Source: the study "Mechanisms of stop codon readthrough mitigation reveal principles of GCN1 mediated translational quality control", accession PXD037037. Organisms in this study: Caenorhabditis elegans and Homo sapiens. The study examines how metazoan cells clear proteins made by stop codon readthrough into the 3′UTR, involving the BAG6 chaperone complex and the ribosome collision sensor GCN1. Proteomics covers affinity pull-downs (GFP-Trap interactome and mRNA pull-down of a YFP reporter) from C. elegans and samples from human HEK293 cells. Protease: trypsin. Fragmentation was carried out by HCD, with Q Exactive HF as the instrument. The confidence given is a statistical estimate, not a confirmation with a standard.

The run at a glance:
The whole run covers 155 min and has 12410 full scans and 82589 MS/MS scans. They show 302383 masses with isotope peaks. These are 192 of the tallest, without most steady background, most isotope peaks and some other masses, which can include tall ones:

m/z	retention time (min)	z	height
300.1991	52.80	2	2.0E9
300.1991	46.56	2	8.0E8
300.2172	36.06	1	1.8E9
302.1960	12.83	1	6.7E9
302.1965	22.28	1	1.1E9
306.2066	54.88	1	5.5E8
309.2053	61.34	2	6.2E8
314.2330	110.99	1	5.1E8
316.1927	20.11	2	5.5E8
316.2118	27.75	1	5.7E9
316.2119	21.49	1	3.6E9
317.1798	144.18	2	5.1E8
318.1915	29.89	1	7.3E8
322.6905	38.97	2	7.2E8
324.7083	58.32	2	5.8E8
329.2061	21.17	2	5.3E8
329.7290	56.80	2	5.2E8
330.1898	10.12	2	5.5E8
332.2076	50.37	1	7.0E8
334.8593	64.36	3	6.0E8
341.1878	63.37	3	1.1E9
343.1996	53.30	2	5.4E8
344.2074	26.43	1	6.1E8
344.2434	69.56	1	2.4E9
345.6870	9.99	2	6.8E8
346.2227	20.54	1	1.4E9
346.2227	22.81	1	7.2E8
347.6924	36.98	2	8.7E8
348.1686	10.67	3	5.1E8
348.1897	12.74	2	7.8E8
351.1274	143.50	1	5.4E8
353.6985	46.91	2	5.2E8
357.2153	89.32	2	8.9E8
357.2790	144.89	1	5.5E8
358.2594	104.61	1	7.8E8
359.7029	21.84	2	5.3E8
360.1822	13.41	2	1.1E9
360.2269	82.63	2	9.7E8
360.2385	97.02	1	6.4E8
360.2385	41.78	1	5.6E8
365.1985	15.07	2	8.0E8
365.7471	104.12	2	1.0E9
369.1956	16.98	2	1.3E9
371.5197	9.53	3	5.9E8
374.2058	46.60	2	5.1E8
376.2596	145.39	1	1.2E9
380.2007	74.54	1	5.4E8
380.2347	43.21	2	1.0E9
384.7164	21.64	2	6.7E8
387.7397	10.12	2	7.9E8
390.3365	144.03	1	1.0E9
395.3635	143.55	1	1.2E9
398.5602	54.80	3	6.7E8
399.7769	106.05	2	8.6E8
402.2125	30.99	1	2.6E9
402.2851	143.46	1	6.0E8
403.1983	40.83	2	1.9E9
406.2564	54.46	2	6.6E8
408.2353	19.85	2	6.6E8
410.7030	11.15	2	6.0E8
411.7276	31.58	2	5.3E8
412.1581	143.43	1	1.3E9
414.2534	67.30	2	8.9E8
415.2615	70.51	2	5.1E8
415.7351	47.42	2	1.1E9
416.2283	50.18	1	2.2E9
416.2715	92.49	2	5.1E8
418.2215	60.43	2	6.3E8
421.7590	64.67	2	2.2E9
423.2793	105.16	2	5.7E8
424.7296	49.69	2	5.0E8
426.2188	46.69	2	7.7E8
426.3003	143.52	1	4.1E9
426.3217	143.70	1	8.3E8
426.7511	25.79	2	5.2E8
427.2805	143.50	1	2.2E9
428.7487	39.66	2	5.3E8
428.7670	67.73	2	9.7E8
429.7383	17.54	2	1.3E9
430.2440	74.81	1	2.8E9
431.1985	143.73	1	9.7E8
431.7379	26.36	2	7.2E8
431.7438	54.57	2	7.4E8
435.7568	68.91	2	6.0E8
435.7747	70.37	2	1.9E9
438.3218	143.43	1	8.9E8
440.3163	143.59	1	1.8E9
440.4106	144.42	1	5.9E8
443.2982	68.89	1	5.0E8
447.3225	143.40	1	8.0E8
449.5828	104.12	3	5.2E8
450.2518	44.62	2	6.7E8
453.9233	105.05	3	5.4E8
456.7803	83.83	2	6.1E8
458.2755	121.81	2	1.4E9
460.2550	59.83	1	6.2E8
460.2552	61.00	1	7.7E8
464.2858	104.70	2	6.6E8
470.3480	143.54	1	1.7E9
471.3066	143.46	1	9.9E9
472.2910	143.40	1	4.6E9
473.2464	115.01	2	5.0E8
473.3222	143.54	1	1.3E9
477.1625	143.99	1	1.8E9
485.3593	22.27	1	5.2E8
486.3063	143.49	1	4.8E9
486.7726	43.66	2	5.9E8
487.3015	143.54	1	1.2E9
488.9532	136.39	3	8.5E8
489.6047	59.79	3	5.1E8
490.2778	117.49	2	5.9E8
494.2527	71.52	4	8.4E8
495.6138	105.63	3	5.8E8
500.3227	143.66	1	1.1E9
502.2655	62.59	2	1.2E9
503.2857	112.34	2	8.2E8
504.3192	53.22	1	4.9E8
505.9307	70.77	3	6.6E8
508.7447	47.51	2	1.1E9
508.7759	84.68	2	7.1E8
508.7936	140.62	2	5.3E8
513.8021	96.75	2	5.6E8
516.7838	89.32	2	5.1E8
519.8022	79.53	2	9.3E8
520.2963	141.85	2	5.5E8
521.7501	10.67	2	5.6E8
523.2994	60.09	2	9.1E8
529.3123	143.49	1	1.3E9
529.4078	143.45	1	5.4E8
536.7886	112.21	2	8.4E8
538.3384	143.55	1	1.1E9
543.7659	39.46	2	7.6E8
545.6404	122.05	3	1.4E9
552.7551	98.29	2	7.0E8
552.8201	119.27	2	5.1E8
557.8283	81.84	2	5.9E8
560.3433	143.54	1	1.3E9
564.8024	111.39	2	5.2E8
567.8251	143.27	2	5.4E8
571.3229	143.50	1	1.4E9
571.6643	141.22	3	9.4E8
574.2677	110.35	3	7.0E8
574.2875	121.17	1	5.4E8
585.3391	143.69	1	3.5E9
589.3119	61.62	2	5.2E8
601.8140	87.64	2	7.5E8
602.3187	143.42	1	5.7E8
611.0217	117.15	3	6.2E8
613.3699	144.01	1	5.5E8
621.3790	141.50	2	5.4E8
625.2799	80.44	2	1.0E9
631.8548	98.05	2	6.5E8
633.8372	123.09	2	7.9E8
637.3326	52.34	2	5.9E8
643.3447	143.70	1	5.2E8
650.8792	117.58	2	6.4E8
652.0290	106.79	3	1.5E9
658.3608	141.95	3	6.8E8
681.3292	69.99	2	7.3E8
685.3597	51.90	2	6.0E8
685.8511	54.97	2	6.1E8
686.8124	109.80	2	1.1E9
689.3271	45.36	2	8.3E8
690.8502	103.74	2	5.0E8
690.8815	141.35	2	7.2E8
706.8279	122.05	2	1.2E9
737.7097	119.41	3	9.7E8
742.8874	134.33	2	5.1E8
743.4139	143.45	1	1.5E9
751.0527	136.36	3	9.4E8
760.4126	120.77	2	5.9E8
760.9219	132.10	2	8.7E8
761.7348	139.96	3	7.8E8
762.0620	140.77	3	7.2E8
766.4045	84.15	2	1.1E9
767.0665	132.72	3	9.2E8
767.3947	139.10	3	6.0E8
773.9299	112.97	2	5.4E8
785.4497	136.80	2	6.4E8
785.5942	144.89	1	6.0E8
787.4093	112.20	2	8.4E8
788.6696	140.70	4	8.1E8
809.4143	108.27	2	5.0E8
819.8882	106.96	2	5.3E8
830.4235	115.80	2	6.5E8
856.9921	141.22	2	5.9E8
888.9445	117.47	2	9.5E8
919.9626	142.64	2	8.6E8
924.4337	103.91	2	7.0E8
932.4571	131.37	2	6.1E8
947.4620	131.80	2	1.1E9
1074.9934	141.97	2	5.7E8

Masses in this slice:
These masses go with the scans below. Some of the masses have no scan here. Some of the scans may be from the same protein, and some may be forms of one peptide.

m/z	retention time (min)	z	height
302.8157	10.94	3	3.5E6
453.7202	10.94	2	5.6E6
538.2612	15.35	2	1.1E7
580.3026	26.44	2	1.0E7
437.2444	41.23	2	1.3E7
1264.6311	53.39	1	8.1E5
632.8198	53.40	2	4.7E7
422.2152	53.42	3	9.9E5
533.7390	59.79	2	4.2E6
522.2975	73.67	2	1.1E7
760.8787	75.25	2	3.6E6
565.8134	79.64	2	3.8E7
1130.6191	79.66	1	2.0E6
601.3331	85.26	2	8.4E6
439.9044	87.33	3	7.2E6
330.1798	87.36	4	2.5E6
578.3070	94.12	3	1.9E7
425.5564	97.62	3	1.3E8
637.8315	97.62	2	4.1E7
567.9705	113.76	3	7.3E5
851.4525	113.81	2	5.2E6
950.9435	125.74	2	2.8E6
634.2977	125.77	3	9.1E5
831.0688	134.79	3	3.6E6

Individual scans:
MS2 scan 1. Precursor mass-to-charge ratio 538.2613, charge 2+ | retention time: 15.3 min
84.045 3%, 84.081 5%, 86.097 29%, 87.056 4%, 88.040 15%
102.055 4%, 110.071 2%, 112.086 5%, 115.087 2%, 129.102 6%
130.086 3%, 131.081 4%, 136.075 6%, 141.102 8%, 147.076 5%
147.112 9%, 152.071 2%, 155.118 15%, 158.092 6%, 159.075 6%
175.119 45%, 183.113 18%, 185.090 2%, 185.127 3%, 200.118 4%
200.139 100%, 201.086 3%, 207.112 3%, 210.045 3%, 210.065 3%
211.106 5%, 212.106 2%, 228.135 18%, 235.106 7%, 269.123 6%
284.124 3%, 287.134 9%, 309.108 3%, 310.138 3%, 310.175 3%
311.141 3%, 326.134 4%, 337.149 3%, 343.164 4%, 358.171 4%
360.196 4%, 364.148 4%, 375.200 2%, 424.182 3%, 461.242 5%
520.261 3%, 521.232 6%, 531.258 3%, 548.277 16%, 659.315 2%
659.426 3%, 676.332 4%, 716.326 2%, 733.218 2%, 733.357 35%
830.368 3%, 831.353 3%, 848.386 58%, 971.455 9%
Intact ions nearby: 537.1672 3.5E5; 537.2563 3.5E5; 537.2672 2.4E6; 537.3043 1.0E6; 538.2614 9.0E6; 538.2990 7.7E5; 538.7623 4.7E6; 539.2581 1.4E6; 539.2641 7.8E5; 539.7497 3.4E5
Top hit: NIDGQSTNAR (secure, 99%)
Source protein: Secreted protein (CELE_Y37D8A.19, Q9XWU9)
Marked peaks:
84.045 3% <imm. Q-NH3>, 84.081 5% <?>, 86.097 29% <imm. L/I>, 87.056 4% <a1>, 88.040 15% <imm. D>
102.055 4% <?>, 110.071 2% <?>, 112.086 5% <imm. R-NH3>, 115.087 2% <?>, 129.102 6% <?>
130.086 3% <?>, 131.081 4% <?>, 136.075 6% <?>, 141.102 8% <?>, 147.076 5% <?>
147.112 9% <?>, 152.071 2% <?>, 155.118 15% <?>, 158.092 6% <y1-NH3>, 159.075 6% <?>
175.119 45% <y1>, 183.113 18% <?>, 185.090 2% <?>, 185.127 3% <?>, 200.118 4% <?>
200.139 100% <a2>, 201.086 3% <?>, 207.112 3% <?>, 210.045 3% <?>, 210.065 3% <?>
211.106 5% <b2-NH3>, 212.106 2% <?>, 228.135 18% <b2>, 235.106 7% <?>, 269.123 6% <int(TNA-H2O)>
284.124 3% <?>, 287.134 9% <int(TNA)>, 309.108 3% <?>, 310.138 3% <?>, 310.175 3% <?>
311.141 3% <?>, 326.134 4% <b3-NH3>, 337.149 3% <?>, 343.164 4% <b3>, 358.171 4% <y7-H2O 2+>
360.196 4% <y3>, 364.148 4% <?>, 375.200 2% <?>, 424.182 3% <?>, 461.242 5% <y4>
520.261 3% <?>, 521.232 6% <?>, 531.258 3% <y5-NH3>, 548.277 16% <y5>, 659.315 2% <y6-NH3>
659.426 3% <?>, 676.332 4% <y6>, 716.326 2% <b7>, 733.218 2% <?>, 733.357 35% <y7>
830.368 3% <b8>, 831.353 3% <y8-NH3>, 848.386 58% <y8>, 971.455 9% <?>

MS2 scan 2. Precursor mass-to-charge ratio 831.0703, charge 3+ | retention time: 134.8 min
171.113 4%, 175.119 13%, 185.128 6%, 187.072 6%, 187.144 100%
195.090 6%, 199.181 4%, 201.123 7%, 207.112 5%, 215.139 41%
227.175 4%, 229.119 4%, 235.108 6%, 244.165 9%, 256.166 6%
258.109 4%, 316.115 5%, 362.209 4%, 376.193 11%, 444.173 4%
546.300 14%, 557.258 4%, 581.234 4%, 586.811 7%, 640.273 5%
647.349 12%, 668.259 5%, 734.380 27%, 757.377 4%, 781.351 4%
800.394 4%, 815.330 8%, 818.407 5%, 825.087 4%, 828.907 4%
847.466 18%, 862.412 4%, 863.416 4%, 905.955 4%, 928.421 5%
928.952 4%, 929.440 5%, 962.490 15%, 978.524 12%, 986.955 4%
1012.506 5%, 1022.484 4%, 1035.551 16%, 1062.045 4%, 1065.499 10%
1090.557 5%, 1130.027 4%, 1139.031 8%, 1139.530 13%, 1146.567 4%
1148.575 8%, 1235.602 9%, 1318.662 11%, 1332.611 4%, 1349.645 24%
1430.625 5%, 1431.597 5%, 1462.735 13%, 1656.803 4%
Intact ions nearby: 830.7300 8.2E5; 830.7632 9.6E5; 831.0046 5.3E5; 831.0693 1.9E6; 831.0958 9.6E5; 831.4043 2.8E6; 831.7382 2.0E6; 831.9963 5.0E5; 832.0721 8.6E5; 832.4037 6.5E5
Top hit: TLFSADAEGHINSWDISTGISNR (secure, 99%)
Source protein: Actin-interacting protein 1 (unc-78, Q11176)
Marked peaks:
171.113 4% <int(GI)>, 175.119 13% <y1>, 185.128 6% <?>, 187.072 6% <int(AD)>, 187.144 100% <a2>
195.090 6% <int(GH)>, 199.181 4% <?>, 201.123 7% <int(IS)>, 207.112 5% <int(FS-CO)>, 215.139 41% <b2>
227.175 4% <?>, 229.119 4% <int(DI)>, 235.108 6% <int(FS)>, 244.165 9% <?>, 256.166 6% <?>
258.109 4% <int(ADA)>, 316.115 5% <int(DAE)>, 362.209 4% <b3>, 376.193 11% <y3>, 444.173 4% <?>
546.300 14% <y5>, 557.258 4% <?>, 581.234 4% <?>, 586.811 7% <?>, 640.273 5% <?>
647.349 12% <y6>, 668.259 5% <?>, 734.380 27% <y7>, 757.377 4% <?>, 781.351 4% <?>
800.394 4% <y14 2+>, 815.330 8% <?>, 818.407 5% <?>, 825.087 4% <?>, 828.907 4% <y15 2+>
847.466 18% <y8>, 862.412 4% <?>, 863.416 4% <?>, 905.955 4% <?>, 928.421 5% <?>
928.952 4% <y17 2+>, 929.440 5% <?>, 962.490 15% <y9>, 978.524 12% <?>, 986.955 4% <?>
1012.506 5% <?>, 1022.484 4% <?>, 1035.551 16% <?>, 1062.045 4% <?>, 1065.499 10% <y20 2+>
1090.557 5% <?>, 1130.027 4% <y21-H2O 2+>, 1139.031 8% <y21 2+>, 1139.530 13% <y21 2+ M+1>, 1146.567 4% <?>
1148.575 8% <y10>, 1235.602 9% <y11>, 1318.662 11% <?>, 1332.611 4% <y12-NH3>, 1349.645 24% <y12>
1430.625 5% <?>, 1431.597 5% <?>, 1462.735 13% <y13>, 1656.803 4% <y15>

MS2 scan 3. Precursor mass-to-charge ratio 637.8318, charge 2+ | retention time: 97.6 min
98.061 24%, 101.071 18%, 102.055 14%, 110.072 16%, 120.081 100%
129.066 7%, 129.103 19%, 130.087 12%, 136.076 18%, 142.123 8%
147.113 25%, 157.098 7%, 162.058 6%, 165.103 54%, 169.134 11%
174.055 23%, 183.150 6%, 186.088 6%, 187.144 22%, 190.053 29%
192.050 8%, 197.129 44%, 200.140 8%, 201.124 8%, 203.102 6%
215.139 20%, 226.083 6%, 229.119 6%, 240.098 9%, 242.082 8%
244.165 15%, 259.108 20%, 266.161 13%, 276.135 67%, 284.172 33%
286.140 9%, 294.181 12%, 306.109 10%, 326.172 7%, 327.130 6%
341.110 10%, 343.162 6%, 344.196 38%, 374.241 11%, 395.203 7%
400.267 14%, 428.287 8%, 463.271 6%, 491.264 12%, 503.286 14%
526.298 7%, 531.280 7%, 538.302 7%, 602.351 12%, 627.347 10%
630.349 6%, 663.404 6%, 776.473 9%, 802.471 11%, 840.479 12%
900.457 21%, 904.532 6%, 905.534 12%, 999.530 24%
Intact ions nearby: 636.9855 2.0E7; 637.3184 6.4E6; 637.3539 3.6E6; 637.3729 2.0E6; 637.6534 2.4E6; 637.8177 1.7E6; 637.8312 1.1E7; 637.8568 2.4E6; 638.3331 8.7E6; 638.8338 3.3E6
Top hit: FQVSWTLEHK (secure, 99%)
Source protein: Translocon-associated protein subunit delta (trap-4, Q9U238)
Marked peaks:
98.061 24% <?>, 101.071 18% <imm. Q>, 102.055 14% <imm. E>, 110.072 16% <imm. H>, 120.081 100% <imm. F>
129.066 7% <?>, 129.103 19% <y1-H2O>, 130.087 12% <y1-NH3>, 136.076 18% <?>, 142.123 8% <?>
147.113 25% <y1>, 157.098 7% <?>, 162.058 6% <?>, 165.103 54% <?>, 169.134 11% <?>
174.055 23% <?>, 183.150 6% <?>, 186.088 6% <?>, 187.144 22% <?>, 190.053 29% <?>
192.050 8% <?>, 197.129 44% <?>, 200.140 8% <?>, 201.124 8% <?>, 203.102 6% <?>
215.139 20% <?>, 226.083 6% <?>, 229.119 6% <?>, 240.098 9% <?>, 242.082 8% <?>
244.165 15% <?>, 259.108 20% <b2-NH3>, 266.161 13% <y2-H2O>, 276.135 67% <b2>, 284.172 33% <y2>
286.140 9% <?>, 294.181 12% <?>, 306.109 10% <?>, 326.172 7% <?>, 327.130 6% <?>
341.110 10% <?>, 343.162 6% <?>, 344.196 38% <?>, 374.241 11% <?>, 395.203 7% <y3-H2O>
400.267 14% <?>, 428.287 8% <?>, 463.271 6% <?>, 491.264 12% <y8-H2O 2+>, 503.286 14% <?>
526.298 7% <y4>, 531.280 7% <?>, 538.302 7% <?>, 602.351 12% <?>, 627.347 10% <y5>
630.349 6% <?>, 663.404 6% <?>, 776.473 9% <?>, 802.471 11% <?>, 840.479 12% <?>
900.457 21% <y7>, 904.532 6% <?>, 905.534 12% <?>, 999.530 24% <y8>

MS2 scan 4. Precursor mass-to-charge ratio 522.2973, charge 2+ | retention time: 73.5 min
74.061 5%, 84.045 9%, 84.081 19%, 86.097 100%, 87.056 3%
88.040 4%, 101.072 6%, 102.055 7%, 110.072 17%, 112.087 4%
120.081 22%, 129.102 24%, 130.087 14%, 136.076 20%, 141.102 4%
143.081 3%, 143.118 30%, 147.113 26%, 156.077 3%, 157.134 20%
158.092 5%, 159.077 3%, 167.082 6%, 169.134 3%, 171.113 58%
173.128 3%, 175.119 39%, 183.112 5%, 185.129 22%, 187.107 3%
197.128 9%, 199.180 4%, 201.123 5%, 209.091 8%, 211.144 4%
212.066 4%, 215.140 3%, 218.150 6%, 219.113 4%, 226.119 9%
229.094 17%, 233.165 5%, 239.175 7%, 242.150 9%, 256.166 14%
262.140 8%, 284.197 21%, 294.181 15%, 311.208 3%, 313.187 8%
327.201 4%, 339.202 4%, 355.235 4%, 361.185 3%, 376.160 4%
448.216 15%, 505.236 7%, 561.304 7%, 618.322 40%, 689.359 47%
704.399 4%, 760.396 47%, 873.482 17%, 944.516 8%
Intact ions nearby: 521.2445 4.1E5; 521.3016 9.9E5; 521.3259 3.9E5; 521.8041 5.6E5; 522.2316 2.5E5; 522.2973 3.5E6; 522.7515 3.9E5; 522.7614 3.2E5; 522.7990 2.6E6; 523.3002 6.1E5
Top hit: VALAAGLSADR (secure, 99%)
Source protein: Secreted protein (CELE_Y37D8A.19, Q9XWU9)
Marked peaks:
74.061 5% <?>, 84.045 9% <?>, 84.081 19% <?>, 86.097 100% <imm. L/I>, 87.056 3% <?>
88.040 4% <imm. D>, 101.072 6% <?>, 102.055 7% <?>, 110.072 17% <?>, 112.087 4% <imm. R-NH3>
120.081 22% <?>, 129.102 24% <?>, 130.087 14% <?>, 136.076 20% <?>, 141.102 4% <?>
143.081 3% <int(AA)>, 143.118 30% <a2>, 147.113 26% <?>, 156.077 3% <?>, 157.134 20% <int(AL-CO)>
158.092 5% <y1-NH3>, 159.077 3% <int(SA)>, 167.082 6% <?>, 169.134 3% <?>, 171.113 58% <b2>
173.128 3% <int(LS-CO)>, 175.119 39% <y1>, 183.112 5% <int(LS-H2O)>, 185.129 22% <int(AL)>, 187.107 3% <?>
197.128 9% <?>, 199.180 4% <?>, 201.123 5% <int(LS)>, 209.091 8% <?>, 211.144 4% <?>
212.066 4% <?>, 215.140 3% <?>, 218.150 6% <?>, 219.113 4% <?>, 226.119 9% <?>
229.094 17% <?>, 233.165 5% <?>, 239.175 7% <?>, 242.150 9% <int(AGL)>, 256.166 14% <int(ALA)>
262.140 8% <?>, 284.197 21% <b3>, 294.181 15% <?>, 311.208 3% <?>, 313.187 8% <int(LAAG)>
327.201 4% <int(ALAA)>, 339.202 4% <?>, 355.235 4% <b4>, 361.185 3% <y3>, 376.160 4% <?>
448.216 15% <y4>, 505.236 7% <?>, 561.304 7% <y5>, 618.322 40% <y6>, 689.359 47% <y7>
704.399 4% <?>, 760.396 47% <y8>, 873.482 17% <y9>, 944.516 8% <y10>

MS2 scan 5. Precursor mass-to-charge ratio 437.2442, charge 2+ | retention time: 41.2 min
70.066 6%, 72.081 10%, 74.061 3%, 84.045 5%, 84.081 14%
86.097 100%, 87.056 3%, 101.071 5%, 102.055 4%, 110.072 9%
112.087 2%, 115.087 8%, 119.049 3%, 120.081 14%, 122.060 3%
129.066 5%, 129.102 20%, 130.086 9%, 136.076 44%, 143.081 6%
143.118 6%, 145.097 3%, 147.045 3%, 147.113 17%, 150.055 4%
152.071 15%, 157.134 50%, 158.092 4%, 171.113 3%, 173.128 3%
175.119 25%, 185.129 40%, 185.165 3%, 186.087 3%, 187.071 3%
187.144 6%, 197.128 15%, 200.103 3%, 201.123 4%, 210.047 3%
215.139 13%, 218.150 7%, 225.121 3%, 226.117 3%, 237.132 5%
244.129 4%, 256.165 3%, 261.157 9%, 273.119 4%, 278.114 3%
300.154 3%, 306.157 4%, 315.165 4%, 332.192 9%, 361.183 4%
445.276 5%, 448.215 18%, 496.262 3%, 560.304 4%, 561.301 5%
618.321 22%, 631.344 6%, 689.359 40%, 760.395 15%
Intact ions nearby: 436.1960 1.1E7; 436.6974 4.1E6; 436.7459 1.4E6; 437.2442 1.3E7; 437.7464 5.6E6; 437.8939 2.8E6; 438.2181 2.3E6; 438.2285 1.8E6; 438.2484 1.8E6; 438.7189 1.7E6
Against scan 4, the neutral mass is about 170.11 Da lighter. Recurring here: scan 4's y1, y3, y4, y5, y6, y7 and y8. Moved by the same mass: that scan's b4 to 185.129 (b2 here).
Top hit: LAAGLSADR (secure, 99%)
Source protein: Secreted protein (CELE_Y37D8A.19, Q9XWU9)
Marked peaks:
70.066 6% <?>, 72.081 10% <?>, 74.061 3% <?>, 84.045 5% <?>, 84.081 14% <?>
86.097 100% <imm. L/I>, 87.056 3% <?>, 101.071 5% <int(AG-CO)>, 102.055 4% <?>, 110.072 9% <?>
112.087 2% <imm. R-NH3>, 115.087 8% <int(AA-CO)>, 119.049 3% <?>, 120.081 14% <?>, 122.060 3% <?>
129.066 5% <int(AG)>, 129.102 20% <?>, 130.086 9% <?>, 136.076 44% <?>, 143.081 6% <int(AA)>
143.118 6% <int(GL-CO)>, 145.097 3% <?>, 147.045 3% <?>, 147.113 17% <?>, 150.055 4% <?>
152.071 15% <?>, 157.134 50% <a2>, 158.092 4% <y1-NH3>, 171.113 3% <int(GL)>, 173.128 3% <int(LS-CO)>
175.119 25% <y1>, 185.129 40% <b2>, 185.165 3% <?>, 186.087 3% <?>, 187.071 3% <int(AD)>
187.144 6% <?>, 197.128 15% <?>, 200.103 3% <int(AAG)>, 201.123 4% <int(LS)>, 210.047 3% <?>
215.139 13% <?>, 218.150 7% <?>, 225.121 3% <?>, 226.117 3% <?>, 237.132 5% <?>
244.129 4% <?>, 256.165 3% <b3>, 261.157 9% <?>, 273.119 4% <y2-NH3>, 278.114 3% <?>
300.154 3% <?>, 306.157 4% <?>, 315.165 4% <?>, 332.192 9% <?>, 361.183 4% <y3>
445.276 5% <?>, 448.215 18% <y4>, 496.262 3% <?>, 560.304 4% <?>, 561.301 5% <y5>
618.321 22% <y6>, 631.344 6% <?>, 689.359 40% <y7>, 760.395 15% <y8>

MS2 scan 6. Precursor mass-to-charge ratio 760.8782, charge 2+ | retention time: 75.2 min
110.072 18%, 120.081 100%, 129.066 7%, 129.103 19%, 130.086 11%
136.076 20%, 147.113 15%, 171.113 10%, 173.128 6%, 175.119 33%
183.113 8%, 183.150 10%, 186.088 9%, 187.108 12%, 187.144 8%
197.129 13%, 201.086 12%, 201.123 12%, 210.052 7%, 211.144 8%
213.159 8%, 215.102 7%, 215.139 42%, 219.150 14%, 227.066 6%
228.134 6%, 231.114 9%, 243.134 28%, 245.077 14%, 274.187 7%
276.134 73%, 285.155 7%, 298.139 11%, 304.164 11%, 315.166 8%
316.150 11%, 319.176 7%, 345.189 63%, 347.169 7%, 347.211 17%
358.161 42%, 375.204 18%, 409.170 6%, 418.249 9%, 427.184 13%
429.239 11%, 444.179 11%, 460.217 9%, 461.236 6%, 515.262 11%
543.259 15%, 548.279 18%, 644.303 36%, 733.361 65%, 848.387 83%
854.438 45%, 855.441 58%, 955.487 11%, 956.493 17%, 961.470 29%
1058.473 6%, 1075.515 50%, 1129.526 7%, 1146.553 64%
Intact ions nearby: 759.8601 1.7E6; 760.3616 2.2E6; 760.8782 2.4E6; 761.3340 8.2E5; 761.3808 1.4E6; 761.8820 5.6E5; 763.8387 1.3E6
Relative to scan 1, the neutral mass is about 445.23 Da heavier. Recurring here: that scan's y1, y5, y7 and y8.
Top hit: AGFVANIDGQSTNAR (secure, 99%)
Source protein: Secreted protein (CELE_Y37D8A.19, Q9XWU9)
Marked peaks:
110.072 18% <?>, 120.081 100% <imm. F>, 129.066 7% <b2>, 129.103 19% <?>, 130.086 11% <?>
136.076 20% <?>, 147.113 15% <?>, 171.113 10% <int(VA)>, 173.128 6% <?>, 175.119 33% <y1>
183.113 8% <?>, 183.150 10% <?>, 186.088 9% <int(AN)>, 187.108 12% <?>, 187.144 8% <?>
197.129 13% <?>, 201.086 12% <?>, 201.123 12% <?>, 210.052 7% <?>, 211.144 8% <?>
213.159 8% <?>, 215.102 7% <?>, 215.139 42% <?>, 219.150 14% <?>, 227.066 6% <?>
228.134 6% <int(NI)>, 231.114 9% <?>, 243.134 28% <?>, 245.077 14% <?>, 274.187 7% <?>
276.134 73% <b3>, 285.155 7% <int(VAN)>, 298.139 11% <?>, 304.164 11% <int(GFV)>, 315.166 8% <?>
316.150 11% <?>, 319.176 7% <?>, 345.189 63% <?>, 347.169 7% <?>, 347.211 17% <a4>
358.161 42% <?>, 375.204 18% <b4>, 409.170 6% <?>, 418.249 9% <?>, 427.184 13% <?>
429.239 11% <?>, 444.179 11% <?>, 460.217 9% <?>, 461.236 6% <?>, 515.262 11% <?>
543.259 15% <b6-NH3>, 548.279 18% <y5>, 644.303 36% <?>, 733.361 65% <y7>, 848.387 83% <y8>
854.438 45% <?>, 855.441 58% <?>, 955.487 11% <?>, 956.493 17% <?>, 961.470 29% <y9>
1058.473 6% <?>, 1075.515 50% <y10>, 1129.526 7% <y11-NH3>, 1146.553 64% <y11>

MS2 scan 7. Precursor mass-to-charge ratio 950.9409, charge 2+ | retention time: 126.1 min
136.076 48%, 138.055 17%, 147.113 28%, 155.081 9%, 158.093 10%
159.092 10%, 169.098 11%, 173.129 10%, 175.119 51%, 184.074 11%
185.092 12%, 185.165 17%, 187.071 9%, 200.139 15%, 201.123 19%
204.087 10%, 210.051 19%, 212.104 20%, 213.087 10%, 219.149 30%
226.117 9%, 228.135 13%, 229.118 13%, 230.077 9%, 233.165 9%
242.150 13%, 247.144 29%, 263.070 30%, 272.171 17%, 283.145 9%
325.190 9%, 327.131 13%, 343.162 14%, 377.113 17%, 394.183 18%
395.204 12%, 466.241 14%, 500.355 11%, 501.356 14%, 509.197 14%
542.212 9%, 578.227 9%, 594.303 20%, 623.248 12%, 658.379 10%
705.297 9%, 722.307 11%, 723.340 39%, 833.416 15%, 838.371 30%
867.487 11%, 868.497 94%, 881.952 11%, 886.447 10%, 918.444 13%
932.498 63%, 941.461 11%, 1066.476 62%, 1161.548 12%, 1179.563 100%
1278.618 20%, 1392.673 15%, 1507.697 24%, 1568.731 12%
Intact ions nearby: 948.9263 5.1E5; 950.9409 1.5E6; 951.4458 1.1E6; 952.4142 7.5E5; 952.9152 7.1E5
Top hit: FVM(ox)DNVLDLDEGAAGYR (secure, 99%)
Source protein: Kynureninase (kynu-1, Q18026)
Marked peaks:
136.076 48% <imm. Y>, 138.055 17% <?>, 147.113 28% <?>, 155.081 9% <?>, 158.093 10% <y1-NH3>
159.092 10% <?>, 169.098 11% <?>, 173.129 10% <?>, 175.119 51% <y1>, 184.074 11% <?>
185.092 12% <?>, 185.165 17% <?>, 187.071 9% <int(EG)>, 200.139 15% <?>, 201.123 19% <int(LD-CO)>
204.087 10% <?>, 210.051 19% <?>, 212.104 20% <?>, 213.087 10% <?>, 219.149 30% <a2>
226.117 9% <?>, 228.135 13% <?>, 229.118 13% <int(LD)>, 230.077 9% <int(DN)>, 233.165 9% <?>
242.150 13% <?>, 247.144 29% <b2>, 263.070 30% <int(M(ox)D)>, 272.171 17% <?>, 283.145 9% <?>
325.190 9% <?>, 327.131 13% <?>, 343.162 14% <?>, 377.113 17% <int(M(ox)DN)>, 394.183 18% <b3>
395.204 12% <y3>, 466.241 14% <y4>, 500.355 11% <?>, 501.356 14% <?>, 509.197 14% <?>
542.212 9% <?>, 578.227 9% <?>, 594.303 20% <y6>, 623.248 12% <b5>, 658.379 10% <?>
705.297 9% <b6-NH3>, 722.307 11% <b6>, 723.340 39% <y7>, 833.416 15% <?>, 838.371 30% <y8>
867.487 11% <?>, 868.497 94% <?>, 881.952 11% <?>, 886.447 10% <?>, 918.444 13% <?>
932.498 63% <?>, 941.461 11% <?>, 1066.476 62% <y10>, 1161.548 12% <y11-H2O>, 1179.563 100% <y11>
1278.618 20% <y12>, 1392.673 15% <y13>, 1507.697 24% <y14>, 1568.731 12% <?>

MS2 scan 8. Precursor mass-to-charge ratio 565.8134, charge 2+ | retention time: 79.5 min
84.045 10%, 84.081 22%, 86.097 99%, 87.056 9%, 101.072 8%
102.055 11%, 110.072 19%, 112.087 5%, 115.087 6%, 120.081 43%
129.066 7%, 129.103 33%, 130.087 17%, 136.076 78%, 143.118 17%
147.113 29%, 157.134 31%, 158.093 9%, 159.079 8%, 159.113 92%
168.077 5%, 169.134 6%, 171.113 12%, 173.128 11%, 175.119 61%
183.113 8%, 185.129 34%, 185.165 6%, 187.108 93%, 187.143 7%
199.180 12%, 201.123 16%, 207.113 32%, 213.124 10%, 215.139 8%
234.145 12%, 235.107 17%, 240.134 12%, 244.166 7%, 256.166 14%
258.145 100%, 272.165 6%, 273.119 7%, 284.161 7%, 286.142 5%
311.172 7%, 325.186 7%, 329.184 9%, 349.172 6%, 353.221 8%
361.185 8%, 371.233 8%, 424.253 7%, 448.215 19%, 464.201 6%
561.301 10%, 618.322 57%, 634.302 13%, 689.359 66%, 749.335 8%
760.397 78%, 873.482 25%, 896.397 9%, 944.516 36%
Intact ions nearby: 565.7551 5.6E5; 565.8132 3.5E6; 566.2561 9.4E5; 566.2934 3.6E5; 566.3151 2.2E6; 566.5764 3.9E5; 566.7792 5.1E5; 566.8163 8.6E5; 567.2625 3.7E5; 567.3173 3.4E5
Against scan 4, the neutral mass is about 87.03 Da heavier. The peaks in common include scan 4's y3, y4, y5, y6, y7, y8, y9 and y10. Shifted by that mass: that scan's b2 to 258.145 (b3 here), b3 to 371.233 (b4 here).
Top hit: SVALAAGLSADR (secure, 99%)
Source protein: Secreted protein (CELE_Y37D8A.19, Q9XWU9)
Marked peaks:
84.045 10% <?>, 84.081 22% <?>, 86.097 99% <imm. L/I>, 87.056 9% <?>, 101.072 8% <int(AG-CO)>
102.055 11% <?>, 110.072 19% <?>, 112.087 5% <imm. R-NH3>, 115.087 6% <?>, 120.081 43% <?>
129.066 7% <int(AG)>, 129.103 33% <?>, 130.087 17% <?>, 136.076 78% <?>, 143.118 17% <int(VA-CO)>
147.113 29% <?>, 157.134 31% <int(AL-CO)>, 158.093 9% <y1-NH3>, 159.079 8% <?>, 159.113 92% <a2>
168.077 5% <?>, 169.134 6% <?>, 171.113 12% <int(VA)>, 173.128 11% <int(LS-CO)>, 175.119 61% <y1>
183.113 8% <int(LS-H2O)>, 185.129 34% <int(AL)>, 185.165 6% <?>, 187.108 93% <b2>, 187.143 7% <?>
199.180 12% <?>, 201.123 16% <int(LS)>, 207.113 32% <?>, 213.124 10% <?>, 215.139 8% <?>
234.145 12% <?>, 235.107 17% <?>, 240.134 12% <b3-H2O>, 244.166 7% <?>, 256.166 14% <int(ALA)>
258.145 100% <b3>, 272.165 6% <?>, 273.119 7% <y2-NH3>, 284.161 7% <?>, 286.142 5% <?>
311.172 7% <?>, 325.186 7% <?>, 329.184 9% <int(AGLS)>, 349.172 6% <?>, 353.221 8% <b4-H2O>
361.185 8% <y3>, 371.233 8% <b4>, 424.253 7% <b5-H2O>, 448.215 19% <y4>, 464.201 6% <?>
561.301 10% <y5>, 618.322 57% <y6>, 634.302 13% <?>, 689.359 66% <y7>, 749.335 8% <?>
760.397 78% <y8>, 873.482 25% <y9>, 896.397 9% <?>, 944.516 36% <y10>

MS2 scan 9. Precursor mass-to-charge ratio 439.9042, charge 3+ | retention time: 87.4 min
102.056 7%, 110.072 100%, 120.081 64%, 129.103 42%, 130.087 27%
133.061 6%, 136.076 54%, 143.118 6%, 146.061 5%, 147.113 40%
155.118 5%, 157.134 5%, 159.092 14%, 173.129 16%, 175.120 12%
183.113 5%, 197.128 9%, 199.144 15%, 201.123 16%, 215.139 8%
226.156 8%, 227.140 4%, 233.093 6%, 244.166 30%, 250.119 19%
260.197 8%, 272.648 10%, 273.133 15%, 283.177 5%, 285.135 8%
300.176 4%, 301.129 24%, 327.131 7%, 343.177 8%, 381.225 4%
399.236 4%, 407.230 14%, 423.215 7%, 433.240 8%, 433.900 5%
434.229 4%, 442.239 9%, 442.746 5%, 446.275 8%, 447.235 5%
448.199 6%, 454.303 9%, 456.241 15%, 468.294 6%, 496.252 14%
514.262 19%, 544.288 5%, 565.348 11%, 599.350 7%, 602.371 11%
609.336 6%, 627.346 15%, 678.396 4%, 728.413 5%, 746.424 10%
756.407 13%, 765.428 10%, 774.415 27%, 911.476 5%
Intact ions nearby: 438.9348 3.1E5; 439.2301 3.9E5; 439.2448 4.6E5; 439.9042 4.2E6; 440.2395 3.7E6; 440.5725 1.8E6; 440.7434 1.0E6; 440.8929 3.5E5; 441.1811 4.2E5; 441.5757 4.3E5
Top hit: EIRDLFHYPK (secure, 99%)
Source protein: Kynureninase (kynu-1, Q18026)
Marked peaks:
102.056 7% <a1>, 110.072 100% <imm. H>, 120.081 64% <imm. F>, 129.103 42% <y1-H2O>, 130.087 27% <y1-NH3>
133.061 6% <?>, 136.076 54% <imm. Y>, 143.118 6% <?>, 146.061 5% <?>, 147.113 40% <y1>
155.118 5% <?>, 157.134 5% <?>, 159.092 14% <?>, 173.129 16% <?>, 175.120 12% <?>
183.113 5% <?>, 197.128 9% <?>, 199.144 15% <?>, 201.123 16% <?>, 215.139 8% <a2>
226.156 8% <y2-H2O>, 227.140 4% <y2-NH3>, 233.093 6% <?>, 244.166 30% <y2>, 250.119 19% <?>
260.197 8% <?>, 272.648 10% <y4 2+>, 273.133 15% <int(HY-CO)>, 283.177 5% <?>, 285.135 8% <int(FH)>
300.176 4% <?>, 301.129 24% <int(HY)>, 327.131 7% <?>, 343.177 8% <?>, 381.225 4% <b3-H2O>
399.236 4% <b3>, 407.230 14% <y3>, 423.215 7% <?>, 433.240 8% <?>, 433.900 5% <precursor-H2O 3+>
434.229 4% <precursor-NH3 3+>, 442.239 9% <?>, 442.746 5% <?>, 446.275 8% <?>, 447.235 5% <b7-H2O 2+>
448.199 6% <int(FHY)>, 454.303 9% <?>, 456.241 15% <b7 2+>, 468.294 6% <?>, 496.252 14% <b4-H2O>
514.262 19% <b4>, 544.288 5% <y4>, 565.348 11% <?>, 599.350 7% <a5>, 602.371 11% <?>
609.336 6% <b5-H2O>, 627.346 15% <b5>, 678.396 4% <?>, 728.413 5% <?>, 746.424 10% <a6>
756.407 13% <b6-H2O>, 765.428 10% <?>, 774.415 27% <b6>, 911.476 5% <b7>

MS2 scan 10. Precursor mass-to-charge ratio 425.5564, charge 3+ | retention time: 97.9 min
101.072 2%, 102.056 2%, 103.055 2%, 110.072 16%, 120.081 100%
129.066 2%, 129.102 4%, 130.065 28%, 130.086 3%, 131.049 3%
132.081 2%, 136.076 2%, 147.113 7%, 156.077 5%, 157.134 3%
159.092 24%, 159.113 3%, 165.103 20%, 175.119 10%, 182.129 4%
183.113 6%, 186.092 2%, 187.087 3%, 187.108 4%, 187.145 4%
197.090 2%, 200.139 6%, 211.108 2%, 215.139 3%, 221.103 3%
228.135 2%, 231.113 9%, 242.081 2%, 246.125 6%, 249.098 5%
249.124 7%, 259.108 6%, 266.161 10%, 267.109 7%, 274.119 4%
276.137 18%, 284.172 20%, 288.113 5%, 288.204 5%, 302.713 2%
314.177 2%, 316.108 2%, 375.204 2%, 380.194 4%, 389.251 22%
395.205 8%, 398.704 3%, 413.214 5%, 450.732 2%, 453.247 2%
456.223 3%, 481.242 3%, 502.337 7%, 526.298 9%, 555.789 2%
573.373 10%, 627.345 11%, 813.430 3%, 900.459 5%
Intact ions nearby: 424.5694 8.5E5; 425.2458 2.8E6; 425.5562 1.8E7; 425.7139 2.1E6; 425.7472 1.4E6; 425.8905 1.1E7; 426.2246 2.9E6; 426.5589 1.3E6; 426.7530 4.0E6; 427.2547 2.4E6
The same neutral mass as scan 3, in a different charge state and at about the same time. Recurring here: scan 3's b2, y1, y2, y4, y5 and y7.
Top hit: FQVSWTLEHK (secure, 99%)
Source protein: Translocon-associated protein subunit delta (trap-4, Q9U238)
Marked peaks:
101.072 2% <imm. Q>, 102.056 2% <imm. E>, 103.055 2% <?>, 110.072 16% <imm. H>, 120.081 100% <imm. F>
129.066 2% <?>, 129.102 4% <y1-H2O>, 130.065 28% <?>, 130.086 3% <y1-NH3>, 131.049 3% <?>
132.081 2% <?>, 136.076 2% <?>, 147.113 7% <y1>, 156.077 5% <?>, 157.134 3% <?>
159.092 24% <imm. W>, 159.113 3% <int(VS-CO)>, 165.103 20% <?>, 175.119 10% <?>, 182.129 4% <?>
183.113 6% <?>, 186.092 2% <?>, 187.087 3% <?>, 187.108 4% <int(VS)>, 187.145 4% <int(TL-CO)>
197.090 2% <?>, 200.139 6% <int(QV-CO)>, 211.108 2% <?>, 215.139 3% <int(TL)>, 221.103 3% <?>
228.135 2% <int(QV)>, 231.113 9% <?>, 242.081 2% <?>, 246.125 6% <int(SW-CO)>, 249.098 5% <int(EH-H2O)>
249.124 7% <?>, 259.108 6% <b2-NH3>, 266.161 10% <y2-H2O>, 267.109 7% <int(EH)>, 274.119 4% <int(SW)>
276.137 18% <b2>, 284.172 20% <y2>, 288.113 5% <?>, 288.204 5% <?>, 302.713 2% <?>
314.177 2% <y5 2+>, 316.108 2% <?>, 375.204 2% <b3>, 380.194 4% <int(LEH)>, 389.251 22% <?>
395.205 8% <y3-H2O>, 398.704 3% <y6-NH3 2+>, 413.214 5% <y3>, 450.732 2% <y7 2+>, 453.247 2% <?>
456.223 3% <?>, 481.242 3% <int(TLEH)>, 502.337 7% <?>, 526.298 9% <y4>, 555.789 2% <?>
573.373 10% <?>, 627.345 11% <y5>, 813.430 3% <y6>, 900.459 5% <y7>

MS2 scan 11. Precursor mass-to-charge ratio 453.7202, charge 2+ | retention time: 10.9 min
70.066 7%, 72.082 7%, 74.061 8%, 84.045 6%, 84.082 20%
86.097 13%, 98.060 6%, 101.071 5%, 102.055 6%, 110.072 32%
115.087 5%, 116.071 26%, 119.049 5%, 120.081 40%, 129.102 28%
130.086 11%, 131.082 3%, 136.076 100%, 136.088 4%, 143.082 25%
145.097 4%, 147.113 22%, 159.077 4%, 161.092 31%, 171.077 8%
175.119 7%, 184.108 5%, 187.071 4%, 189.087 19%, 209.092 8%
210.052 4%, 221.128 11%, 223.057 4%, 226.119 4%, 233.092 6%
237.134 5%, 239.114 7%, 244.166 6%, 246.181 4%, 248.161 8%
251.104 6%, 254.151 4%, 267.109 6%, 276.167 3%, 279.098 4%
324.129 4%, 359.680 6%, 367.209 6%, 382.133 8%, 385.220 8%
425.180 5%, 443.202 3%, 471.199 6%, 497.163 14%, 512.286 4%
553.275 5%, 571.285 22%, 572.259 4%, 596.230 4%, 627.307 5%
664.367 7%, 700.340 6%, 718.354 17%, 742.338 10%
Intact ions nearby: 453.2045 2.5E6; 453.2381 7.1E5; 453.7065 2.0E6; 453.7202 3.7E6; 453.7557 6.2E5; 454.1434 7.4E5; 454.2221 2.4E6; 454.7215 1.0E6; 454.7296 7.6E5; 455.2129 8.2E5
Top hit: STFGEHTK (secure, 99%)
Source protein: Actin-interacting protein 1 (unc-78, Q11176)
Marked peaks:
70.066 7% <?>, 72.082 7% <?>, 74.061 8% <imm. T>, 84.045 6% <imm. E-H2O>, 84.082 20% <imm. K-NH3>
86.097 13% <?>, 98.060 6% <?>, 101.071 5% <?>, 102.055 6% <imm. E>, 110.072 32% <imm. H>
115.087 5% <?>, 116.071 26% <?>, 119.049 5% <?>, 120.081 40% <imm. F>, 129.102 28% <y1-H2O>
130.086 11% <y1-NH3>, 131.082 3% <?>, 136.076 100% <?>, 136.088 4% <?>, 143.082 25% <?>
145.097 4% <?>, 147.113 22% <y1>, 159.077 4% <?>, 161.092 31% <a2>, 171.077 8% <b2-H2O>
175.119 7% <?>, 184.108 5% <?>, 187.071 4% <?>, 189.087 19% <b2>, 209.092 8% <?>
210.052 4% <?>, 221.128 11% <?>, 223.057 4% <?>, 226.119 4% <?>, 233.092 6% <?>
237.134 5% <?>, 239.114 7% <?>, 244.166 6% <?>, 246.181 4% <?>, 248.161 8% <y2>
251.104 6% <?>, 254.151 4% <?>, 267.109 6% <?>, 276.167 3% <?>, 279.098 4% <?>
324.129 4% <int(GEH)>, 359.680 6% <y6 2+>, 367.209 6% <y3-H2O>, 382.133 8% <?>, 385.220 8% <y3>
425.180 5% <int(GEHT)>, 443.202 3% <?>, 471.199 6% <int(FGEH)>, 497.163 14% <?>, 512.286 4% <?>
553.275 5% <y5-H2O>, 571.285 22% <y5>, 572.259 4% <?>, 596.230 4% <?>, 627.307 5% <?>
664.367 7% <?>, 700.340 6% <y6-H2O>, 718.354 17% <y6>, 742.338 10% <?>

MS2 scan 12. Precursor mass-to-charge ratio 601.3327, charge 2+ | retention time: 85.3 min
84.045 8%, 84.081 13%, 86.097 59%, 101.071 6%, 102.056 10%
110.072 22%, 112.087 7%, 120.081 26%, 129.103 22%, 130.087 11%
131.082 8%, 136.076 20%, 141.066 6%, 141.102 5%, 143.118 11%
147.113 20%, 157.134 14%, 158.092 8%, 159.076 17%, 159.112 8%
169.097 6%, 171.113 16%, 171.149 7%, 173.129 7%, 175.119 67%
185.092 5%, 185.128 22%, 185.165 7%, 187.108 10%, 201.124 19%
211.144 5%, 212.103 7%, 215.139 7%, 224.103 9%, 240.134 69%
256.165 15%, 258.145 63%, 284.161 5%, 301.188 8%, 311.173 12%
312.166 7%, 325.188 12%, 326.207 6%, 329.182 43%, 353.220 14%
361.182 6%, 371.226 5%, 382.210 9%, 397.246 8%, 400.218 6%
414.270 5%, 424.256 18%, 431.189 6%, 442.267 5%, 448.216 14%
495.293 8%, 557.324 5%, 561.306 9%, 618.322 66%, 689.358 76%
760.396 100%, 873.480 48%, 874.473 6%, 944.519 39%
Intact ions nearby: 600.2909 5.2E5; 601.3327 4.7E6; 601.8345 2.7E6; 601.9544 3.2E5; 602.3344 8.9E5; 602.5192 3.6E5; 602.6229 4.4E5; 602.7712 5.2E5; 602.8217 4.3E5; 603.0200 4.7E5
Compared with scan 8, this peptide measures about 71.04 Da heavier. The peaks in common include scan 8's y3, y4, y5, y6, y7, y8, y9 and y10. Shifted by that mass: scan 8's b2 to 258.145 (b3 here), b3 to 329.182 (b4 here), b4 to 442.267 (b5 here).
Top hit: ASVALAAGLSADR (secure, 99%)
Source protein: Secreted protein (CELE_Y37D8A.19, Q9XWU9)
Marked peaks:
84.045 8% <?>, 84.081 13% <?>, 86.097 59% <imm. L/I>, 101.071 6% <?>, 102.056 10% <?>
110.072 22% <?>, 112.087 7% <imm. R-NH3>, 120.081 26% <?>, 129.103 22% <?>, 130.087 11% <?>
131.082 8% <a2>, 136.076 20% <?>, 141.066 6% <b2-H2O>, 141.102 5% <?>, 143.118 11% <int(VA-CO)>
147.113 20% <?>, 157.134 14% <int(AL-CO)>, 158.092 8% <y1-NH3>, 159.076 17% <b2>, 159.112 8% <int(SV-CO)>
169.097 6% <int(SV-H2O)>, 171.113 16% <int(VA)>, 171.149 7% <?>, 173.129 7% <int(LS-CO)>, 175.119 67% <y1>
185.092 5% <?>, 185.128 22% <int(AL)>, 185.165 7% <?>, 187.108 10% <int(SV)>, 201.124 19% <int(LS)>
211.144 5% <?>, 212.103 7% <?>, 215.139 7% <?>, 224.103 9% <?>, 240.134 69% <b3-H2O>
256.165 15% <int(ALA)>, 258.145 63% <b3>, 284.161 5% <?>, 301.188 8% <a4>, 311.173 12% <b4-H2O>
312.166 7% <?>, 325.188 12% <?>, 326.207 6% <?>, 329.182 43% <b4>, 353.220 14% <?>
361.182 6% <y3>, 371.226 5% <?>, 382.210 9% <?>, 397.246 8% <?>, 400.218 6% <?>
414.270 5% <a5>, 424.256 18% <b5-H2O>, 431.189 6% <y4-NH3>, 442.267 5% <b5>, 448.216 14% <y4>
495.293 8% <b6-H2O>, 557.324 5% <?>, 561.306 9% <y5>, 618.322 66% <y6>, 689.358 76% <y7>
760.396 100% <y8>, 873.480 48% <y9>, 874.473 6% <?>, 944.519 39% <y10>

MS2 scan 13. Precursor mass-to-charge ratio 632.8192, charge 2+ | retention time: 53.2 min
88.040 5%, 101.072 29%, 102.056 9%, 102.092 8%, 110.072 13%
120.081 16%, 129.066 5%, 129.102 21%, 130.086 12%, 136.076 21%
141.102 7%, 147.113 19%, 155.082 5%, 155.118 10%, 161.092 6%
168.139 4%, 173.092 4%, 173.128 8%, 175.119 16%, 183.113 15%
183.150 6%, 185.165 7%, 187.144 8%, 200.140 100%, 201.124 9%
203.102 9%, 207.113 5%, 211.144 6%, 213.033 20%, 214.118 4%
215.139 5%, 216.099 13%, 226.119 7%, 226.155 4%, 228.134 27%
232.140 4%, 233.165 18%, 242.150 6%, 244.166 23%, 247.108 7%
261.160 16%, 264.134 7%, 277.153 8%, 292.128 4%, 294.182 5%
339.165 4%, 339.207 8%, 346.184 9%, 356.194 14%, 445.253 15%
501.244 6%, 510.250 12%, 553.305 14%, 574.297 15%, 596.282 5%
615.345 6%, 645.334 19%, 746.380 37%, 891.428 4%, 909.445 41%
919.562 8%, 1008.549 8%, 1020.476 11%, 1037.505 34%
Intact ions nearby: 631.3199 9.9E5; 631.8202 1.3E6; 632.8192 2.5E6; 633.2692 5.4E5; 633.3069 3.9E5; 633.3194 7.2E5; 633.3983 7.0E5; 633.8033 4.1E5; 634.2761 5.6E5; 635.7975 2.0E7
Top hit: NIQYTAEVNGR (secure, 99%)
Source protein: Translocon-associated protein subunit delta (trap-4, Q9U238)
Marked peaks:
88.040 5% <?>, 101.072 29% <imm. Q>, 102.056 9% <imm. E>, 102.092 8% <?>, 110.072 13% <?>
120.081 16% <?>, 129.066 5% <?>, 129.102 21% <?>, 130.086 12% <?>, 136.076 21% <imm. Y>
141.102 7% <?>, 147.113 19% <?>, 155.082 5% <int(TA-H2O)>, 155.118 10% <?>, 161.092 6% <?>
168.139 4% <?>, 173.092 4% <int(TA)>, 173.128 8% <?>, 175.119 16% <y1>, 183.113 15% <?>
183.150 6% <?>, 185.165 7% <?>, 187.144 8% <?>, 200.140 100% <a2>, 201.124 9% <?>
203.102 9% <?>, 207.113 5% <?>, 211.144 6% <?>, 213.033 20% <?>, 214.118 4% <int(VN)>
215.139 5% <?>, 216.099 13% <?>, 226.119 7% <?>, 226.155 4% <?>, 228.134 27% <b2>
232.140 4% <y2>, 233.165 18% <?>, 242.150 6% <int(IQ)>, 244.166 23% <?>, 247.108 7% <?>
261.160 16% <?>, 264.134 7% <int(QY-CO)>, 277.153 8% <?>, 292.128 4% <int(QY)>, 294.182 5% <?>
339.165 4% <b3-NH3>, 339.207 8% <?>, 346.184 9% <y3>, 356.194 14% <b3>, 445.253 15% <y4>
501.244 6% <b4-H2O>, 510.250 12% <y9-H2O 2+>, 553.305 14% <?>, 574.297 15% <y5>, 596.282 5% <?>
615.345 6% <?>, 645.334 19% <y6>, 746.380 37% <y7>, 891.428 4% <y8-H2O>, 909.445 41% <y8>
919.562 8% <?>, 1008.549 8% <?>, 1020.476 11% <y9-NH3>, 1037.505 34% <y9>

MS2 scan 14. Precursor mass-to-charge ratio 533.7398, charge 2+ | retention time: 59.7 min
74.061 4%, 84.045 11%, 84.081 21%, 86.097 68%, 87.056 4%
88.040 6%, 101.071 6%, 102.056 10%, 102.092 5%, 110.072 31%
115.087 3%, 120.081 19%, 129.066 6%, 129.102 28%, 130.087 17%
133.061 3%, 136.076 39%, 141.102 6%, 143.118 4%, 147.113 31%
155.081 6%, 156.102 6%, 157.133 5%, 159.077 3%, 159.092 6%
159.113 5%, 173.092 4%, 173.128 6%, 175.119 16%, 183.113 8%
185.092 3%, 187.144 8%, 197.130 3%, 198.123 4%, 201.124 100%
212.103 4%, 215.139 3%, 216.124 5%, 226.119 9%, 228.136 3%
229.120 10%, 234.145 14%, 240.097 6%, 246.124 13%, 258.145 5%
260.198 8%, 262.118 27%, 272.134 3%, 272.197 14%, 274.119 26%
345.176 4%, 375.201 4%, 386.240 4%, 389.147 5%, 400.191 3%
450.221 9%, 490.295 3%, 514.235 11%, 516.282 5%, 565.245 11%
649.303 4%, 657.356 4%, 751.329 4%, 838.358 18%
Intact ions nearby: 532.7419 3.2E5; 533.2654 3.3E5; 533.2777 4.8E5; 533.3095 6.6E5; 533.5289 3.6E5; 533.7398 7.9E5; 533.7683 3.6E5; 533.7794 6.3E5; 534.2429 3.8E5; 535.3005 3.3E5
Top hit: DISWDSESK (secure, 99%)
Source protein: Actin-interacting protein 1 (unc-78, Q11176)
Marked peaks:
74.061 4% <?>, 84.045 11% <imm. E-H2O>, 84.081 21% <imm. K-NH3>, 86.097 68% <imm. L/I>, 87.056 4% <?>
88.040 6% <a1>, 101.071 6% <?>, 102.056 10% <imm. E>, 102.092 5% <?>, 110.072 31% <?>
115.087 3% <?>, 120.081 19% <?>, 129.066 6% <?>, 129.102 28% <y1-H2O>, 130.087 17% <y1-NH3>
133.061 3% <?>, 136.076 39% <?>, 141.102 6% <?>, 143.118 4% <?>, 147.113 31% <y1>
155.081 6% <?>, 156.102 6% <?>, 157.133 5% <?>, 159.077 3% <?>, 159.092 6% <imm. W>
159.113 5% <?>, 173.092 4% <?>, 173.128 6% <?>, 175.119 16% <?>, 183.113 8% <?>
185.092 3% <?>, 187.144 8% <?>, 197.130 3% <?>, 198.123 4% <?>, 201.124 100% <a2>
212.103 4% <?>, 215.139 3% <?>, 216.124 5% <?>, 226.119 9% <?>, 228.136 3% <?>
229.120 10% <b2>, 234.145 14% <y2>, 240.097 6% <?>, 246.124 13% <?>, 258.145 5% <?>
260.198 8% <?>, 262.118 27% <?>, 272.134 3% <?>, 272.197 14% <?>, 274.119 26% <y5-H2O 2+>
345.176 4% <y3-H2O>, 375.201 4% <?>, 386.240 4% <?>, 389.147 5% <int(SWD)>, 400.191 3% <?>
450.221 9% <y4>, 490.295 3% <?>, 514.235 11% <?>, 516.282 5% <?>, 565.245 11% <y5>
649.303 4% <?>, 657.356 4% <?>, 751.329 4% <y6>, 838.358 18% <y7>

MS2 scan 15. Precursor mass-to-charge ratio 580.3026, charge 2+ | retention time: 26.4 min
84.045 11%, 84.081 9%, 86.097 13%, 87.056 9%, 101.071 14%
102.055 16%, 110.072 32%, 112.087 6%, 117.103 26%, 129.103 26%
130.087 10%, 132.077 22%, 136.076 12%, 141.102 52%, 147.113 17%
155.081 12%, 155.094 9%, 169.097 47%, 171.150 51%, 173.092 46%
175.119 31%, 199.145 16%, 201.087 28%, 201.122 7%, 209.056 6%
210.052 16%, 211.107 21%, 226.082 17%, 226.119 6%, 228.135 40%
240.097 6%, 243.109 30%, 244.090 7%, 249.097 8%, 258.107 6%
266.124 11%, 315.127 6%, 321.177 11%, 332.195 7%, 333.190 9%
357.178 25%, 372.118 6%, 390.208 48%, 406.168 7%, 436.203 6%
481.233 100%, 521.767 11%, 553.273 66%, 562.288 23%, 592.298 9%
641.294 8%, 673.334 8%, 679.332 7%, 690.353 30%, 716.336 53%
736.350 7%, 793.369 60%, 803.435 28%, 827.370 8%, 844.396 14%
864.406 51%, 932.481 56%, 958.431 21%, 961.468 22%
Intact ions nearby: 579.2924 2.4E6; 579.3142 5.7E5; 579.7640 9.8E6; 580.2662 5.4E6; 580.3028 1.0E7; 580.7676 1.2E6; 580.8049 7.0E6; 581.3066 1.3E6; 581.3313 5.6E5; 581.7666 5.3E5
Top hit: VVPAGGSGVDSSK (secure, 99%)
Source protein: Actin-interacting protein 1 (unc-78, Q11176)
Marked peaks:
84.045 11% <?>, 84.081 9% <imm. K-NH3>, 86.097 13% <?>, 87.056 9% <?>, 101.071 14% <?>
102.055 16% <?>, 110.072 32% <?>, 112.087 6% <?>, 117.103 26% <?>, 129.103 26% <y1-H2O>
130.087 10% <y1-NH3>, 132.077 22% <?>, 136.076 12% <?>, 141.102 52% <?>, 147.113 17% <y1>
155.081 12% <?>, 155.094 9% <?>, 169.097 47% <?>, 171.150 51% <a2>, 173.092 46% <?>
175.119 31% <?>, 199.145 16% <b2>, 201.087 28% <?>, 201.122 7% <?>, 209.056 6% <?>
210.052 16% <?>, 211.107 21% <?>, 226.082 17% <?>, 226.119 6% <int(PAG)>, 228.135 40% <?>
240.097 6% <?>, 243.109 30% <?>, 244.090 7% <?>, 249.097 8% <?>, 258.107 6% <?>
266.124 11% <?>, 315.127 6% <?>, 321.177 11% <y3>, 332.195 7% <?>, 333.190 9% <?>
357.178 25% <?>, 372.118 6% <?>, 390.208 48% <?>, 406.168 7% <?>, 436.203 6% <y4>
481.233 100% <y11 2+>, 521.767 11% <y12-H2O 2+>, 553.273 66% <?>, 562.288 23% <?>, 592.298 9% <y6>
641.294 8% <?>, 673.334 8% <?>, 679.332 7% <y7>, 690.353 30% <?>, 716.336 53% <?>
736.350 7% <y8>, 793.369 60% <y9>, 803.435 28% <?>, 827.370 8% <?>, 844.396 14% <?>
864.406 51% <y10>, 932.481 56% <?>, 958.431 21% <?>, 961.468 22% <y11>

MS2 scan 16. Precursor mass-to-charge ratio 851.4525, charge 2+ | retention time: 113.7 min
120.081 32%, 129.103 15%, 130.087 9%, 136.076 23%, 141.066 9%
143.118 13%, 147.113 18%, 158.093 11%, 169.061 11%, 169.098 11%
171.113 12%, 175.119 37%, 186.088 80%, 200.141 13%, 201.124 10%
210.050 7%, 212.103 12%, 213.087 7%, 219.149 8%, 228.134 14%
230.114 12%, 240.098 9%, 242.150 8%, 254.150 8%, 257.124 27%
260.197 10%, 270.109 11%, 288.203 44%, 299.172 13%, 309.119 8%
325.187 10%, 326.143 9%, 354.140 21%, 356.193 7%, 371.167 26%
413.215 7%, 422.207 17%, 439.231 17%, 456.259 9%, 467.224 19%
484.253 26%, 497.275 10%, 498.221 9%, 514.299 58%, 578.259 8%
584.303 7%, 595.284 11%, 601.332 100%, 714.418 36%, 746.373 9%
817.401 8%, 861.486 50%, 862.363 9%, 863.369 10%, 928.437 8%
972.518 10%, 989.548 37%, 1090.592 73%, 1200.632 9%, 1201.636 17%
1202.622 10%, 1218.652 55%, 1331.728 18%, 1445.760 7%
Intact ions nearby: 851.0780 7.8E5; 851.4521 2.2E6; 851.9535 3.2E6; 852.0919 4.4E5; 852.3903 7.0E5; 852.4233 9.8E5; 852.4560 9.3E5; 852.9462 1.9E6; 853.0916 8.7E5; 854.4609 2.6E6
Top hit: ANANLQTQFISPEIR (secure, 99%)
Source protein: PAN2-PAN3 deadenylation complex subunit PAN3 (panl-3, P34653)
Marked peaks:
120.081 32% <imm. F>, 129.103 15% <?>, 130.087 9% <?>, 136.076 23% <?>, 141.066 9% <?>
143.118 13% <?>, 147.113 18% <?>, 158.093 11% <a2>, 169.061 11% <b2-NH3>, 169.098 11% <?>
171.113 12% <?>, 175.119 37% <y1>, 186.088 80% <b2>, 200.141 13% <int(NL-CO)>, 201.124 10% <int(IS)>
210.050 7% <?>, 212.103 12% <int(QT-H2O)>, 213.087 7% <?>, 219.149 8% <?>, 228.134 14% <int(NL)>
230.114 12% <int(QT)>, 240.098 9% <b3-NH3>, 242.150 8% <int(LQ)>, 254.150 8% <?>, 257.124 27% <b3>
260.197 10% <?>, 270.109 11% <?>, 288.203 44% <y2>, 299.172 13% <int(ANL)>, 309.119 8% <?>
325.187 10% <?>, 326.143 9% <?>, 354.140 21% <b4-NH3>, 356.193 7% <int(NLQ)>, 371.167 26% <b4>
413.215 7% <int(NANL)>, 422.207 17% <?>, 439.231 17% <?>, 456.259 9% <a5>, 467.224 19% <b5-NH3>
484.253 26% <b5>, 497.275 10% <y4-NH3>, 498.221 9% <?>, 514.299 58% <y4>, 578.259 8% <?>
584.303 7% <y5-NH3>, 595.284 11% <b6-NH3>, 601.332 100% <y5>, 714.418 36% <y6>, 746.373 9% <?>
817.401 8% <?>, 861.486 50% <y7>, 862.363 9% <?>, 863.369 10% <?>, 928.437 8% <?>
972.518 10% <y8-NH3>, 989.548 37% <y8>, 1090.592 73% <y9>, 1200.632 9% <y10-H2O>, 1201.636 17% <?>
1202.622 10% <?>, 1218.652 55% <y10>, 1331.728 18% <y11>, 1445.760 7% <?>

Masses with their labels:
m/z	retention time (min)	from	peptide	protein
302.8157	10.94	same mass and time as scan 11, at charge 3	STFGEHTK	unc-78
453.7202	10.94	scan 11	STFGEHTK	unc-78
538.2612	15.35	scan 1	NIDGQSTNAR	Secreted protein (Q9XWU9)
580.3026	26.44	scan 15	VVPAGGSGVDSSK	unc-78
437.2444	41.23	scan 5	LAAGLSADR	Secreted protein (Q9XWU9)
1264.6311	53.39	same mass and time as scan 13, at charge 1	NIQYTAEVNGR	trap-4
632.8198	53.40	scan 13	NIQYTAEVNGR	trap-4
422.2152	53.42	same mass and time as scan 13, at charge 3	NIQYTAEVNGR	trap-4
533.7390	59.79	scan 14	DISWDSESK	unc-78
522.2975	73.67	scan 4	VALAAGLSADR	Secreted protein (Q9XWU9)
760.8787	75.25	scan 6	AGFVANIDGQSTNAR	Secreted protein (Q9XWU9)
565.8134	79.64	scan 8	SVALAAGLSADR	Secreted protein (Q9XWU9)
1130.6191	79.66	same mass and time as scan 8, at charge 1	SVALAAGLSADR	Secreted protein (Q9XWU9)
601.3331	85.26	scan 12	ASVALAAGLSADR	Secreted protein (Q9XWU9)
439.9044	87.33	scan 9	EIRDLFHYPK	kynu-1
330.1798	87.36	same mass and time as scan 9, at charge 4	EIRDLFHYPK	kynu-1
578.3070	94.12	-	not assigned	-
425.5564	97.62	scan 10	FQVSWTLEHK	trap-4
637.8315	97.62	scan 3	FQVSWTLEHK	trap-4
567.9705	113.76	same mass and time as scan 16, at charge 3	ANANLQTQFISPEIR	panl-3
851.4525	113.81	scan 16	ANANLQTQFISPEIR	panl-3
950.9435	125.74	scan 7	FVM(ox)DNVLDLDEGAAGYR	kynu-1
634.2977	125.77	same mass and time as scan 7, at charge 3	FVM(ox)DNVLDLDEGAAGYR	kynu-1
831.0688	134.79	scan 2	TLFSADAEGHINSWDISTGISNR	unc-78

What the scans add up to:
- Scans 1, 4, 5, 6, 8 and 12: 6 peptides of Secreted protein (CELE_Y37D8A.19, Q9XWU9). These scans cover residues 39-53 and 70-82 of its 101 residues.
- Scans 2, 11, 14 and 15: 4 peptides of Actin-interacting protein 1 (unc-78, Q11176). These scans cover residues 108-116, 184-191, 338-360 and 392-404 of its 611 residues.
- Scans 3, 10 and 13: 2 peptides of Translocon-associated protein subunit delta (trap-4, Q9U238). These scans cover residues 56-66 and 79-88 of its 159 residues.
- Scans 7 and 9: 2 peptides of Kynureninase (kynu-1, Q18026). These scans cover residues 54-63 and 327-343 of its 478 residues.